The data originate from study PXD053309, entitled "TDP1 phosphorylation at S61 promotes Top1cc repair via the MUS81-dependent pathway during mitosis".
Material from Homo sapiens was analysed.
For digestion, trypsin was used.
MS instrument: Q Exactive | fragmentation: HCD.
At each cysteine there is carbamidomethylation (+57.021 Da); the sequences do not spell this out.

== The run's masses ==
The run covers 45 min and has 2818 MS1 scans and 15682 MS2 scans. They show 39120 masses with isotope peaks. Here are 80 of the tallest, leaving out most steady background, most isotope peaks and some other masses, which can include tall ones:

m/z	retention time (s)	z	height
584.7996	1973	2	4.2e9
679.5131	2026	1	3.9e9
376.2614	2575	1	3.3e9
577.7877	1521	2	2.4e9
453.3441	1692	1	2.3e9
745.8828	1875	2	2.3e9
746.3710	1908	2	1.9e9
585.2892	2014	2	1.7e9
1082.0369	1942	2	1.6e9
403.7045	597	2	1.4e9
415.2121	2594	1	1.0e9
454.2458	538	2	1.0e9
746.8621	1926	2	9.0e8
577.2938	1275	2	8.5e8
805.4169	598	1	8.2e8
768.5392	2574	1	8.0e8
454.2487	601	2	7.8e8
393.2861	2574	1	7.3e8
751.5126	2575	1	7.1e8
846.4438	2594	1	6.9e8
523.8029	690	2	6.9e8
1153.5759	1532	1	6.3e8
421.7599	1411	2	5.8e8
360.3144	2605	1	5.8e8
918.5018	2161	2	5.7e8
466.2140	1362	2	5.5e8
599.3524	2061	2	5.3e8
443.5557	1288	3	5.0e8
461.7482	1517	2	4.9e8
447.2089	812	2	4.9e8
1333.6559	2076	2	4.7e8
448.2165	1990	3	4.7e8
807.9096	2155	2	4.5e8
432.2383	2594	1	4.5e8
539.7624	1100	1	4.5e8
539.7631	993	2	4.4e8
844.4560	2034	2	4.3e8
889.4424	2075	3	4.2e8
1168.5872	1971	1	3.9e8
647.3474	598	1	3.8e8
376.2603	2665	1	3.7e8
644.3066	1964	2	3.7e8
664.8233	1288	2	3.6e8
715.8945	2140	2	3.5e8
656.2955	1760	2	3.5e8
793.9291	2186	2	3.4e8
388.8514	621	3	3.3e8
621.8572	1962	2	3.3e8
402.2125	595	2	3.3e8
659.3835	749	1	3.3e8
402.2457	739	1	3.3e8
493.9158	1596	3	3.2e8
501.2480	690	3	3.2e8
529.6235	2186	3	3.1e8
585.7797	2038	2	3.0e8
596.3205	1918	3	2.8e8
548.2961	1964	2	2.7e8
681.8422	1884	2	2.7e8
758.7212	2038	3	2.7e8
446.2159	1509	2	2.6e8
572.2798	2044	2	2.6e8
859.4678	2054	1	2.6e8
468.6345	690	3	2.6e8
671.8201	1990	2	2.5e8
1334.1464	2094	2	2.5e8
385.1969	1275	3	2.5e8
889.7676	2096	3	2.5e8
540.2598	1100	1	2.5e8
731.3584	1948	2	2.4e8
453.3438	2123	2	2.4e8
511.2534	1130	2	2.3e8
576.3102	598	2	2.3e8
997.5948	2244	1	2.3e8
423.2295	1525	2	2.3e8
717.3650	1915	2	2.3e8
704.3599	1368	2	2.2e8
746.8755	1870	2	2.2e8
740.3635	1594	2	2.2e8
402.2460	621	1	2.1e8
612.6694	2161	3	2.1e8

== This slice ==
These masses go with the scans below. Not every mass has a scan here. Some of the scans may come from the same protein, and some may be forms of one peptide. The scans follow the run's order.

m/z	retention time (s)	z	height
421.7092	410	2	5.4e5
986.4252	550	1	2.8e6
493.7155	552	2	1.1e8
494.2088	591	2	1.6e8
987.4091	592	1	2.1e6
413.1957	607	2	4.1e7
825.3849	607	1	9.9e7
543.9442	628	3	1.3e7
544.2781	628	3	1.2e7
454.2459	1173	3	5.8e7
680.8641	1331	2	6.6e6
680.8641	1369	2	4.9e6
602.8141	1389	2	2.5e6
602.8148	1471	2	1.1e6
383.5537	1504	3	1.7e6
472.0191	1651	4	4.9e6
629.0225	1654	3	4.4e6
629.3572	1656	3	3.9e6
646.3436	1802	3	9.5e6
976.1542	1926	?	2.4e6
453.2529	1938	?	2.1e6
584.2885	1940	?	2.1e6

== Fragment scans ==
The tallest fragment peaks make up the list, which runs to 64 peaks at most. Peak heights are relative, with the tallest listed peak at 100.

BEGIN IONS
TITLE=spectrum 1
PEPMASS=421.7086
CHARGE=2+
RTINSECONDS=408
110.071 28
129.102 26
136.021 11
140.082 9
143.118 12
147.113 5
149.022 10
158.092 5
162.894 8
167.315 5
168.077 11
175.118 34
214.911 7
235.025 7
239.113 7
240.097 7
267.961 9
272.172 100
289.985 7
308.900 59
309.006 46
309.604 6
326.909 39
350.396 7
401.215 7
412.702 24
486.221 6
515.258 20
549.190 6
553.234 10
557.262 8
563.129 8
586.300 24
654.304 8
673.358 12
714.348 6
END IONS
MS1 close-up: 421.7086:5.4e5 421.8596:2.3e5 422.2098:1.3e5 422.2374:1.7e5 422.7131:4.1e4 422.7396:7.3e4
Leading candidate: QGAANEPR (confidence 0.99)
Fragment ions: 158.092 [a2], 168.077 [b2-H2O], 175.118 [y1], 239.113 [b3-H2O], 240.097 [b3-NH3], 272.172 [y2], 401.215 [y3], 412.702 [precursor-H2O^2+], 515.258 [y4], 553.234 [b6-H2O], 586.300 [y5], 714.348 [y7]

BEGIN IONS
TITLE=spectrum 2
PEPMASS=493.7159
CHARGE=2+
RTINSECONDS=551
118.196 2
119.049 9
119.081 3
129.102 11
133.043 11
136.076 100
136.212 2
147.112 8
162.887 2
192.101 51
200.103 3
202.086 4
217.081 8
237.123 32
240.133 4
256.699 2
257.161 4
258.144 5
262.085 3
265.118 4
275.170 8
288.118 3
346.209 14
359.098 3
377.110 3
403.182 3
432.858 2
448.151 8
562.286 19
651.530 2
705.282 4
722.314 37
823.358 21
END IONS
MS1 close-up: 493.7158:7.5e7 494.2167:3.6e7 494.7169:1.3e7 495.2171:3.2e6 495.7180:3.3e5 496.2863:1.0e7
Leading candidate: YTCSEAQK (confidence 0.99)
Fragment ions: 129.102 [y1-H2O], 133.043 [C(cam) immonium], 136.076 [Y immonium], 147.112 [y1], 200.103 [int(AQ)], 217.081 [int(SE)], 237.123 [a2], 257.161 [y2-H2O], 258.144 [y2-NH3], 262.085 [int(TC)], 265.118 [b2], 275.170 [y2], 288.118 [int(SEA)], 346.209 [y3], 359.098 [int(CSE-H2O)], 377.110 [int(CSE)], 403.182 [y7-H2O^2+], 448.151 [int(CSEA)], 562.286 [y5], 705.282 [y6-NH3], 722.314 [y6], 823.358 [y7]

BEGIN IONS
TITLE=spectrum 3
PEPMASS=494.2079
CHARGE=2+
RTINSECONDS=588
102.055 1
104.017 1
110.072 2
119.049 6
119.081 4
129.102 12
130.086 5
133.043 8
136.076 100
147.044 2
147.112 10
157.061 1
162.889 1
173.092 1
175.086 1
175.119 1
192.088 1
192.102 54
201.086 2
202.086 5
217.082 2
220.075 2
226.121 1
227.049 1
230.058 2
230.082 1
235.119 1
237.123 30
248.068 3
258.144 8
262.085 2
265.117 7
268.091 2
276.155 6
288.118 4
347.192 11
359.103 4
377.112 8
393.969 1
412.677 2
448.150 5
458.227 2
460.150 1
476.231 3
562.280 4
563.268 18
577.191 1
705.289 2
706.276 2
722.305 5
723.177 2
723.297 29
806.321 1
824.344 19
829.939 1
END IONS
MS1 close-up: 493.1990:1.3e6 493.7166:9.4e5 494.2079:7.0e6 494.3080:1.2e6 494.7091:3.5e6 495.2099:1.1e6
Compared with scan 2, this peptide measures about 0.98 Da heavier. The peaks in common include scan 2's b2 and y1. Shifted by that mass: scan 2's y2 to 276.155, y3 to 347.192, y5 to 563.268, y6 to 723.297, y7 to 824.344.
Leading candidate: YTCSEAQ[+0.9840]K (confidence 0.99)
Fragment ions: 102.055 [E immonium], 129.102 [y1-H2O], 130.086 [y1-NH3], 133.043 [C(cam) immonium], 136.076 [Y immonium], 147.112 [y1], 173.092 [int(EA-CO)], 201.086 [int(EA)], 217.082 [int(SE)], 220.075 [int(CS-CO)], 230.058 [int(CS-H2O)], 237.123 [a2], 248.068 [int(CS)], 258.144 [y2-H2O], 262.085 [int(TC)], 265.117 [b2], 276.155 [y2], 288.118 [int(SEA)], 347.192 [y3], 359.103 [int(CSE-H2O)], 377.112 [int(CSE)], 412.677 [y7^2+], 448.150 [int(CSEA)], 458.227 [y4-H2O], 476.231 [y4], 563.268 [y5], 705.289 [y6-H2O], 706.276 [y6-NH3], 723.297 [y6], 824.344 [y7]

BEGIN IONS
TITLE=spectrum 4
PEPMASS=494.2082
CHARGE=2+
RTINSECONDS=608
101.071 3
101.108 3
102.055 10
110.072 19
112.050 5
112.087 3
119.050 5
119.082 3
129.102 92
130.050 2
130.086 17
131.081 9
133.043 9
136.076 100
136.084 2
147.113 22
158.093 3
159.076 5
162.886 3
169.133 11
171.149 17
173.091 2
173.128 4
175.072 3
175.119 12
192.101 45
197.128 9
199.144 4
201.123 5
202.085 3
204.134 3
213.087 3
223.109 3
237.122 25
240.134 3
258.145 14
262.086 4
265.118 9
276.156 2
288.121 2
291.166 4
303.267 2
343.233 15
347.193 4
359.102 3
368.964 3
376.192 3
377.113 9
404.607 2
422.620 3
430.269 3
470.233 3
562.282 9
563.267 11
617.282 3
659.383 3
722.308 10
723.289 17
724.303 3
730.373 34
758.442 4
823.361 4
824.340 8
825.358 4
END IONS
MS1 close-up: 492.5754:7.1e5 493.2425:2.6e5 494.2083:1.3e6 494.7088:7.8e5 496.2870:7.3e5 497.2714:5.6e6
Same precursor as scan 3 and at about the same time. Recurring here: scan 3's b2, y1, y2, y3, y5, y6 and y7.
Leading candidate: YTCSEAQ[+0.9840]K (confidence 0.99)
Fragment ions: 101.108 [K immonium], 102.055 [E immonium], 129.102 [y1-H2O], 130.086 [y1-NH3], 133.043 [C(cam) immonium], 136.076 [Y immonium], 147.113 [y1], 237.122 [a2], 258.145 [y2-H2O], 265.118 [b2], 276.156 [y2], 347.193 [y3], 359.102 [int(CSE-H2O)], 377.113 [int(CSE)], 563.267 [y5], 723.289 [y6], 824.340 [y7]

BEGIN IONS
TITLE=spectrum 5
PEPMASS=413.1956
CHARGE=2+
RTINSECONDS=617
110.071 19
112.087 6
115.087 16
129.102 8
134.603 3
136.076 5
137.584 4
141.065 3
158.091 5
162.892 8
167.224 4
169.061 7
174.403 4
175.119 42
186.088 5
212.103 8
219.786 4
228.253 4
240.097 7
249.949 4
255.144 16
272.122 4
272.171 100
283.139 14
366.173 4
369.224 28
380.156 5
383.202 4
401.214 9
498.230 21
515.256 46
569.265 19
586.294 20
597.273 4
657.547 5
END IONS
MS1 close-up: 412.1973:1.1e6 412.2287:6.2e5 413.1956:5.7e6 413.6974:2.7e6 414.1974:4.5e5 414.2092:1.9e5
Against scan 1, this peptide measures about 17.03 Da lighter. Recurring here: scan 1's y1, y2, y3, y4 and y5.
Leading candidate: [-17.0265]-QGAANEPR (confidence 0.99)
Fragment ions: 112.087 [R-NH3 immonium], 141.065 [a2], 158.091 [y1-NH3], 169.061 [b2], 175.119 [y1], 186.088 [int(AN)], 212.103 [a3], 240.097 [b3], 255.144 [y2-NH3], 272.171 [y2], 383.202 [y3-H2O], 401.214 [y3], 498.230 [y4-NH3], 515.256 [y4], 569.265 [y5-NH3], 586.294 [y5]

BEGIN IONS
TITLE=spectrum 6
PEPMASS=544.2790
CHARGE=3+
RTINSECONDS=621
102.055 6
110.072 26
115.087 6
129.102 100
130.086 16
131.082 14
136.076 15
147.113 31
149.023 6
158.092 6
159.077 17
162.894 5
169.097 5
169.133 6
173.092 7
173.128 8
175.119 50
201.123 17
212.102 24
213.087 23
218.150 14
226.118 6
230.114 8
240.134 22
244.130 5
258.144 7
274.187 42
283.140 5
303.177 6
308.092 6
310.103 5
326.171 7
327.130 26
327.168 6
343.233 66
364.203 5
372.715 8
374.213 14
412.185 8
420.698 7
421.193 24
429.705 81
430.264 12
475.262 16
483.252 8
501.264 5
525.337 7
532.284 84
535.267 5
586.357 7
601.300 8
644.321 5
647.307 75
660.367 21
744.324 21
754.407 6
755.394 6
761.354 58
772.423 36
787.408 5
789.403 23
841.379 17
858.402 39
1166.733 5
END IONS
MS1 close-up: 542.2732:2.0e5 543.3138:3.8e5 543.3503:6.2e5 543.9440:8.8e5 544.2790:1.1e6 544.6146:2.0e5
Leading candidate: KEKDISAPNDGTAQR selected as M+1 (confidence 0.99)
Fragment ions: 102.055 [E immonium], 131.082 [int(SA-CO)], 158.092 [y1-NH3], 159.077 [int(SA)], 169.097 [int(AP)], 173.092 [int(TA)], 173.128 [int(IS-CO)], 175.119 [y1], 201.123 [int(IS)], 212.102 [int(PN)], 230.114 [int(GTA)], 240.134 [b2-H2O], 244.130 [int(KD)], 258.144 [b2], 283.140 [int(APN)], 303.177 [y2], 327.130 [int(PND)], 374.213 [y3], 420.698 [y8-H2O^2+], 421.193 [y8-NH3^2+], 429.705 [y8^2+], 475.262 [y4], 483.252 [b4-H2O], 501.264 [b4], 532.284 [y5], 647.307 [y6], 744.324 [y7-NH3], 754.407 [b7-H2O], 755.394 [b7-NH3], 761.354 [y7], 772.423 [b7], 841.379 [y8-NH3], 858.402 [y8]

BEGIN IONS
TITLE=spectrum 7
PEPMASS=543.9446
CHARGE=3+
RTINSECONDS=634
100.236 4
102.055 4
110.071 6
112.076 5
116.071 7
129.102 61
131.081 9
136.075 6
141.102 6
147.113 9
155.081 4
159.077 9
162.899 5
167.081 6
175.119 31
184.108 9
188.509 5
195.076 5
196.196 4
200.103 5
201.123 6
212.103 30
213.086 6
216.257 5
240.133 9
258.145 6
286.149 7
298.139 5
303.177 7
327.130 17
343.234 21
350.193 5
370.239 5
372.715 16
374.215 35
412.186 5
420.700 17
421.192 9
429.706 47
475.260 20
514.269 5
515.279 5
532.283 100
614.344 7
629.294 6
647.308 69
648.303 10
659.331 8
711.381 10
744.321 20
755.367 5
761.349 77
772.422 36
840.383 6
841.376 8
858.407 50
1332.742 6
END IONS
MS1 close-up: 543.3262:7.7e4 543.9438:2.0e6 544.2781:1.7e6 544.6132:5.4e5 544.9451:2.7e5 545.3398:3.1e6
Leading candidate: KEKDISAPNDGTAQR (confidence 0.99)
Fragment ions: 102.055 [E immonium], 131.081 [int(SA-CO)], 159.077 [int(SA)], 175.119 [y1], 184.108 [int(PN-CO)], 200.103 [int(AQ)], 201.123 [int(IS)], 212.103 [int(PN)], 240.133 [b2-H2O], 258.145 [b2], 286.149 [y2-NH3], 303.177 [y2], 327.130 [int(PND)], 374.215 [y3], 420.700 [y8-H2O^2+], 421.192 [y8-NH3^2+], 429.706 [y8^2+], 475.260 [y4], 514.269 [y5-H2O], 532.283 [y5], 614.344 [b5], 629.294 [y6-H2O], 647.308 [y6], 744.321 [y7-NH3], 761.349 [y7], 772.422 [b7], 840.383 [y8-H2O], 841.376 [y8-NH3], 858.407 [y8]

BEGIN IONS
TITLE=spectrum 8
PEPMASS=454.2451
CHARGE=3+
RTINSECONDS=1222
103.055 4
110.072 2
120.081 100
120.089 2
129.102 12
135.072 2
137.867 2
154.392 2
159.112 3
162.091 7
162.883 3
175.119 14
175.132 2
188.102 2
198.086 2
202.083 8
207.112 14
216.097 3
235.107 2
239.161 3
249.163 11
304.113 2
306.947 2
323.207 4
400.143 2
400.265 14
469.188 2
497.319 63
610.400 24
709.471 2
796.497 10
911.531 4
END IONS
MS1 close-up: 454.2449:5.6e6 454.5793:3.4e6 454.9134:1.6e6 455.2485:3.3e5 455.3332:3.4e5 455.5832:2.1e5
Leading candidate: FSNTDSVLPPKR (confidence 0.99)
Fragment ions: 120.081 [F immonium], 175.119 [y1], 188.102 [int(NT-CO)], 198.086 [int(NT-H2O)], 202.083 [int(SN)], 207.112 [a2], 216.097 [int(NT)], 235.107 [b2], 249.163 [y4^2+], 304.113 [int(TDS)], 323.207 [int(PPK)], 400.265 [y3], 497.319 [y4], 610.400 [y5], 709.471 [y6], 796.497 [y7], 911.531 [y8]

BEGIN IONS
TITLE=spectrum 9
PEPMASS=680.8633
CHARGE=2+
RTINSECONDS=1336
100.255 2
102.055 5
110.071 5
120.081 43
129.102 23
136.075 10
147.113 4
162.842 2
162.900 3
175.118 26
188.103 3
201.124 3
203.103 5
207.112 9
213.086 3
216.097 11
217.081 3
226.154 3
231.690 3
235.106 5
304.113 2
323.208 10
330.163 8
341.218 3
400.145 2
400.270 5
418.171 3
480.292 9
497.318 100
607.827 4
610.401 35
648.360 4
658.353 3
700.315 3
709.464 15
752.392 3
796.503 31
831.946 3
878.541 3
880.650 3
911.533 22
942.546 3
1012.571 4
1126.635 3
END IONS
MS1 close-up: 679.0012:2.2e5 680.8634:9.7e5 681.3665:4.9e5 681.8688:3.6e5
Same neutral mass as scan 8, in a different charge state, but 2 min later. The peaks in common include scan 8's b2, y1, y3, y4, y5, y6, y7 and y8.
Leading candidate: FSNTDSVLPPKR (confidence 0.99)
Fragment ions: 120.081 [F immonium], 175.118 [y1], 188.103 [int(NT-CO)], 207.112 [a2], 216.097 [int(NT)], 217.081 [int(TD)], 226.154 [int(PK)], 235.106 [b2], 304.113 [int(TDS)], 323.208 [int(PPK)], 400.270 [y3], 480.292 [y4-NH3], 497.318 [y4], 610.401 [y5], 709.464 [y6], 796.503 [y7], 911.533 [y8], 1012.571 [y9], 1126.635 [y10]

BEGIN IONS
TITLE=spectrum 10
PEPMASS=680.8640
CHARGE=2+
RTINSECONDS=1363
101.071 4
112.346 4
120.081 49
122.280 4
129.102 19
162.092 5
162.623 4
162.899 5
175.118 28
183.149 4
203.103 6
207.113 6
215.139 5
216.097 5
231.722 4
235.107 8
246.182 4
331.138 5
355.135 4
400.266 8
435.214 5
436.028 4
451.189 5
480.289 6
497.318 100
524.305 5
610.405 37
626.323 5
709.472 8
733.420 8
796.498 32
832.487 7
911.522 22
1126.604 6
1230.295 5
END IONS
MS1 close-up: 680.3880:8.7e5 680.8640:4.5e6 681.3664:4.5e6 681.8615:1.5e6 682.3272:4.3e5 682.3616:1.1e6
Same neutral mass as scan 8, in a different charge state, but 2 min later. Recurring here: that scan's b2, y1, y3, y4, y5, y6, y7 and y8.
Leading candidate: FSNTDSVLPPKR (confidence 0.99)
Fragment ions: 120.081 [F immonium], 175.118 [y1], 207.113 [a2], 216.097 [int(NT)], 235.107 [b2], 331.138 [b3-H2O], 400.266 [y3], 480.289 [y4-NH3], 497.318 [y4], 610.405 [y5], 709.472 [y6], 796.498 [y7], 911.522 [y8], 1126.604 [y10]

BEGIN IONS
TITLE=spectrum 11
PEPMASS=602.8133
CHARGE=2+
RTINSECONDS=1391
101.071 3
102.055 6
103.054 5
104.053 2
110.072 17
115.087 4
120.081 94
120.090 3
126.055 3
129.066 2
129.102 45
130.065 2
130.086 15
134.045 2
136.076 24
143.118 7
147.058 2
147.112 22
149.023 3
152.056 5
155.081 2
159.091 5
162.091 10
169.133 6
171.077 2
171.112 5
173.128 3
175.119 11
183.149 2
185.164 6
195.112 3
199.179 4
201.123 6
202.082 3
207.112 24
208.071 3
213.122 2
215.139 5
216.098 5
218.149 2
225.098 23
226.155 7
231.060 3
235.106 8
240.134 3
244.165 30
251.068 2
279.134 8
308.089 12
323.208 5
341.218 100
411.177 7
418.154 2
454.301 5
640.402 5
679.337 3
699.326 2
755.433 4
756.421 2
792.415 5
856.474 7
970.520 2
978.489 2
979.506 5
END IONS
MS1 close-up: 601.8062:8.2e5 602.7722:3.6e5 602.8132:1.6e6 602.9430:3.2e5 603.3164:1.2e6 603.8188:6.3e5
Relative to scan 9, this peptide measures about 156.10 Da lighter. The peaks in common include that scan's b2. Moved by the same mass: scan 9's y3 to 244.165 (y2 here), y4 to 341.218 (y3 here), y5 to 454.301 (y4 here), y7 to 640.402 (y6 here), y8 to 755.433 (y7 here).
Leading candidate: FSNTDSVLPPK (confidence 0.99)
Fragment ions: 120.081 [F immonium], 129.102 [y1-H2O], 130.086 [y1-NH3], 147.112 [y1], 195.112 [int(PP)], 202.082 [int(SN)], 207.112 [a2], 216.098 [int(NT)], 226.155 [y2-H2O], 235.106 [b2], 244.165 [y2], 323.208 [y3-H2O], 341.218 [y3], 418.154 [int(SNTD)], 454.301 [y4], 640.402 [y6], 755.433 [y7], 856.474 [y8], 970.520 [y9]

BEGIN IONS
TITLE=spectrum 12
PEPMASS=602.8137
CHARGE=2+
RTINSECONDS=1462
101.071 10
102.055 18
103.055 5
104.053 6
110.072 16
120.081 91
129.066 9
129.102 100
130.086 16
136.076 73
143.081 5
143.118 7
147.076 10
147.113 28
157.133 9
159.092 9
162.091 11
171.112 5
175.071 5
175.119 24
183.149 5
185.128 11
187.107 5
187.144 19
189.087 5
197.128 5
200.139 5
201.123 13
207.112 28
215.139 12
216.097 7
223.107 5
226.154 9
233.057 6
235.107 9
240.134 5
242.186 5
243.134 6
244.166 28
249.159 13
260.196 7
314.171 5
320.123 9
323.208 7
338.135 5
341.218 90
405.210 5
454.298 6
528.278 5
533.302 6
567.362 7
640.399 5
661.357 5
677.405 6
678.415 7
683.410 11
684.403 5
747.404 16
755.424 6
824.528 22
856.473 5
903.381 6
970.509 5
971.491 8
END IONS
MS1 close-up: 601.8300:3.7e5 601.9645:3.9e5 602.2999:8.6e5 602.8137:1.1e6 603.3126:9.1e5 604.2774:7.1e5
The same precursor as scan 11. The peaks in common include that scan's y1, y2, y3, y4, y6, y7, y8 and y9.
Leading candidate: FSNTDSVLPPK (confidence 0.99)
Fragment ions: 120.081 [F immonium], 129.102 [y1-H2O], 130.086 [y1-NH3], 147.113 [y1], 207.112 [a2], 226.154 [y2-H2O], 235.107 [b2], 244.166 [y2], 323.208 [y3-H2O], 341.218 [y3], 454.298 [y4], 640.399 [y6], 755.424 [y7], 856.473 [y8], 970.509 [y9]

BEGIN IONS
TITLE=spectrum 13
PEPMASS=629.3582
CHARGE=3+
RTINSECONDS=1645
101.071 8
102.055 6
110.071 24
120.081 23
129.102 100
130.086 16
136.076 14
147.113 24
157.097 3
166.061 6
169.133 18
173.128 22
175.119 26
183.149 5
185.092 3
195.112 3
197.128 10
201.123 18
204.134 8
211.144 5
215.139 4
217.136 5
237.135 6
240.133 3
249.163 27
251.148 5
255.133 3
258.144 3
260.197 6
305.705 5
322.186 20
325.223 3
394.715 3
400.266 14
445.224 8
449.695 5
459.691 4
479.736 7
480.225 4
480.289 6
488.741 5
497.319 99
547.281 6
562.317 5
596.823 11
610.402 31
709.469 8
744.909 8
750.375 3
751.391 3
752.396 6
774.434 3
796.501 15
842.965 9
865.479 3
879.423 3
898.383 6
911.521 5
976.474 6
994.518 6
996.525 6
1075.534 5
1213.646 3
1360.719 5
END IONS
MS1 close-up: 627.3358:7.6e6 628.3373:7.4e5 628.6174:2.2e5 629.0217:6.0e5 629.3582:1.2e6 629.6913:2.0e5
Leading candidate: ISPVKFSNTDSVLPPKR selected as M+1 (confidence 0.99)
Fragment ions: 120.081 [F immonium], 157.097 [int(SP-CO)], 169.133 [int(PV-CO)], 173.128 [a2], 175.119 [y1], 183.149 [int(LP-CO)], 185.092 [int(SP)], 195.112 [int(PP)], 197.128 [int(PV)], 201.123 [b2], 211.144 [int(LP)], 249.163 [y4^2+], 305.705 [y5^2+], 325.223 [int(PVK)], 400.266 [y3], 480.289 [y4-NH3], 497.319 [y4], 562.317 [y15^3+], 610.402 [y5], 709.469 [y6], 744.909 [y13^2+], 796.501 [y7], 842.965 [y15^2+], 911.521 [y8], 1213.646 [y11], 1360.719 [y12]

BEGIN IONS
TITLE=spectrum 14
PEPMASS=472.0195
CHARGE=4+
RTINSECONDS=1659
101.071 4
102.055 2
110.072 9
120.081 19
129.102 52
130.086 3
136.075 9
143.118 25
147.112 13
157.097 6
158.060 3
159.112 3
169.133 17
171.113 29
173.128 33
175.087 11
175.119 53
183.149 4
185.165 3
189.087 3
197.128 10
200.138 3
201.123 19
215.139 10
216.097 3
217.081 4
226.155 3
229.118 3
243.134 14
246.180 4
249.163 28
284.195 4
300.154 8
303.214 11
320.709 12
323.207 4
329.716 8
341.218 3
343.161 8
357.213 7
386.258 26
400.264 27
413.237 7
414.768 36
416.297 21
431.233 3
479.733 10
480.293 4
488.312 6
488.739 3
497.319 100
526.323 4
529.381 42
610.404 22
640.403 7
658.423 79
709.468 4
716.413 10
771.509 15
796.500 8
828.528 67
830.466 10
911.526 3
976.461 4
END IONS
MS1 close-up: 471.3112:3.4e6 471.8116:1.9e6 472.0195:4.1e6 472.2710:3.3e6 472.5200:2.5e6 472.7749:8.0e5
Relative to scan 8, the neutral mass is about 524.34 Da heavier. Recurring here: scan 8's y1, y3, y4, y4^2+, y5, y6, y7 and y8.
Leading candidate: ISPVKFSNTDSVLPPKR (confidence 0.99)
Fragment ions: 120.081 [F immonium], 173.128 [a2], 175.119 [y1], 201.123 [b2], 249.163 [y4^2+], 303.214 [y2], 323.207 [int(PPK)], 400.264 [y3], 480.293 [y4-NH3], 497.319 [y4], 610.404 [y5], 709.468 [y6], 796.500 [y7], 911.526 [y8]

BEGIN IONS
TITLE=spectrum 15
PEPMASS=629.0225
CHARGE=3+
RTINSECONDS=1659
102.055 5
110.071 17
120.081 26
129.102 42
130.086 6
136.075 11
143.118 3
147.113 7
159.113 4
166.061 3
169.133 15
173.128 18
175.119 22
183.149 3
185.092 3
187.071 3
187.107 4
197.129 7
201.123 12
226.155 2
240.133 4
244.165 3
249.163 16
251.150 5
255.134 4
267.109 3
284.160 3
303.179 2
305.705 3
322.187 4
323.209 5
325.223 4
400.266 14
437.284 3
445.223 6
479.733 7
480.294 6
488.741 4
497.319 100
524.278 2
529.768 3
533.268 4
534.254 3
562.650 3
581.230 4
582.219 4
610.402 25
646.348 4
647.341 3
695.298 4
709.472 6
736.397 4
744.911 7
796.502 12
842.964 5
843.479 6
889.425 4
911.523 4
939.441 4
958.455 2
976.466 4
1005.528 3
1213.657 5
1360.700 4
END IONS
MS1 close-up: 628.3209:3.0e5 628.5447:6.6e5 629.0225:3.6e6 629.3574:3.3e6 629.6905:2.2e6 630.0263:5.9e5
Same neutral mass as scan 14, at another charge and at about the same time. Recurring here: that scan's y1, y3, y4, y4^2+, y5, y6, y7 and y8.
Leading candidate: ISPVKFSNTDSVLPPKR (confidence 0.99)
Fragment ions: 120.081 [F immonium], 159.113 [int(SV-CO)], 169.133 [int(PV-CO)], 173.128 [a2], 175.119 [y1], 185.092 [int(SP)], 187.107 [int(SV)], 197.129 [int(PV)], 201.123 [b2], 226.155 [int(PK)], 249.163 [y4^2+], 284.160 [int(SPV)], 305.705 [y5^2+], 323.209 [int(PPK)], 325.223 [int(PVK)], 400.266 [y3], 480.294 [y4-NH3], 497.319 [y4], 610.402 [y5], 709.472 [y6], 736.397 [y13-NH3^2+], 744.911 [y13^2+], 796.502 [y7], 842.964 [y15^2+], 911.523 [y8], 1213.657 [y11]

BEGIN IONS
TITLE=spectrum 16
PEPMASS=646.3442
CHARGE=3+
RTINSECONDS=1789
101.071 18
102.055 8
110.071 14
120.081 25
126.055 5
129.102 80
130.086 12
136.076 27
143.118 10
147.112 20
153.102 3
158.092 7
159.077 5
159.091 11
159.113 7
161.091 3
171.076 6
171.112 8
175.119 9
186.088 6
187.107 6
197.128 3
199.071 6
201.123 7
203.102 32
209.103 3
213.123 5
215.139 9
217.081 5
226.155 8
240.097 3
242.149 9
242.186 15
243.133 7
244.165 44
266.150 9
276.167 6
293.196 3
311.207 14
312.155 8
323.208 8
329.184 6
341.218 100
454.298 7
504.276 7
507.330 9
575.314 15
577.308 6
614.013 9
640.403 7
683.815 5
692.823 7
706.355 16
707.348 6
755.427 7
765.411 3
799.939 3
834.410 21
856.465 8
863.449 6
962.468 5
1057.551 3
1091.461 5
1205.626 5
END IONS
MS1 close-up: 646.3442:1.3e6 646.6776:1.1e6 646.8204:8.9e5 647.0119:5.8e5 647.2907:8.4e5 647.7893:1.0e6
Compared with scan 12, the neutral mass is about 732.40 Da heavier. Shared peaks include scan 12's y1, y2, y3, y4, y6 and y7.
Leading candidate: KIS[+79.9663]PVKFSNTDSVLPPK (confidence 0.95)
Fragment ions: 120.081 [F immonium], 129.102 [y1-H2O], 130.086 [y1-NH3], 147.112 [y1], 171.112 [y3^2+], 226.155 [y2-H2O], 242.186 [b2], 244.165 [y2], 311.207 [b3-H3PO4], 323.208 [y3-H2O], 341.218 [y3], 454.298 [y4], 507.330 [b5-H3PO4], 640.403 [y6], 683.815 [b12-H2O^2+], 692.823 [b12^2+], 755.427 [y7], 1057.551 [y10]

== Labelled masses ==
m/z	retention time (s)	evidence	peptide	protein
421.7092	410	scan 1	QGAANEPR	TDP1
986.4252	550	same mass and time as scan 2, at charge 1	YTCSEAQK	TDP1
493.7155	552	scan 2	YTCSEAQK	TDP1
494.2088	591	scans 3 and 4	YTCSEAQ[+0.9840]K	TDP1
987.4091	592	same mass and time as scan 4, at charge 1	YTCSEAQ[+0.9840]K	TDP1
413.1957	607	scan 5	[-17.0265]-QGAANEPR	TDP1
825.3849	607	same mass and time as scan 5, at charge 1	[-17.0265]-QGAANEPR	TDP1
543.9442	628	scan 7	KEKDISAPNDGTAQR	TDP1
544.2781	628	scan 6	KEKDISAPNDGTAQR selected as M+1	TDP1
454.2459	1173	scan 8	FSNTDSVLPPKR	TDP1
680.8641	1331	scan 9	FSNTDSVLPPKR	TDP1
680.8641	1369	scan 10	FSNTDSVLPPKR	TDP1
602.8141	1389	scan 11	FSNTDSVLPPK	TDP1
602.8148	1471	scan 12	FSNTDSVLPPK	TDP1
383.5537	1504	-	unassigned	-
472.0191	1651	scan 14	ISPVKFSNTDSVLPPKR	TDP1
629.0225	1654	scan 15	ISPVKFSNTDSVLPPKR	TDP1
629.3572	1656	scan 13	ISPVKFSNTDSVLPPKR selected as M+1	TDP1
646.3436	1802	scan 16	KIS[+79.9663]PVKFSNTDSVLPPK	TDP1
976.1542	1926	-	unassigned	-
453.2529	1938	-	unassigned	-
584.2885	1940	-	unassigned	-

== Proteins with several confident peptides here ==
- Scans 1, 2, 3, 4, 5, 6, 7, 8, 9, 10, 11, 12, 13, 14, 15 and 16: 7 peptides of Tyrosyl-DNA phosphodiesterase 1 (TDP1, Q9NUW8). These scans cover residues 38-53, 59-76 and 112-126 of its 608 residues.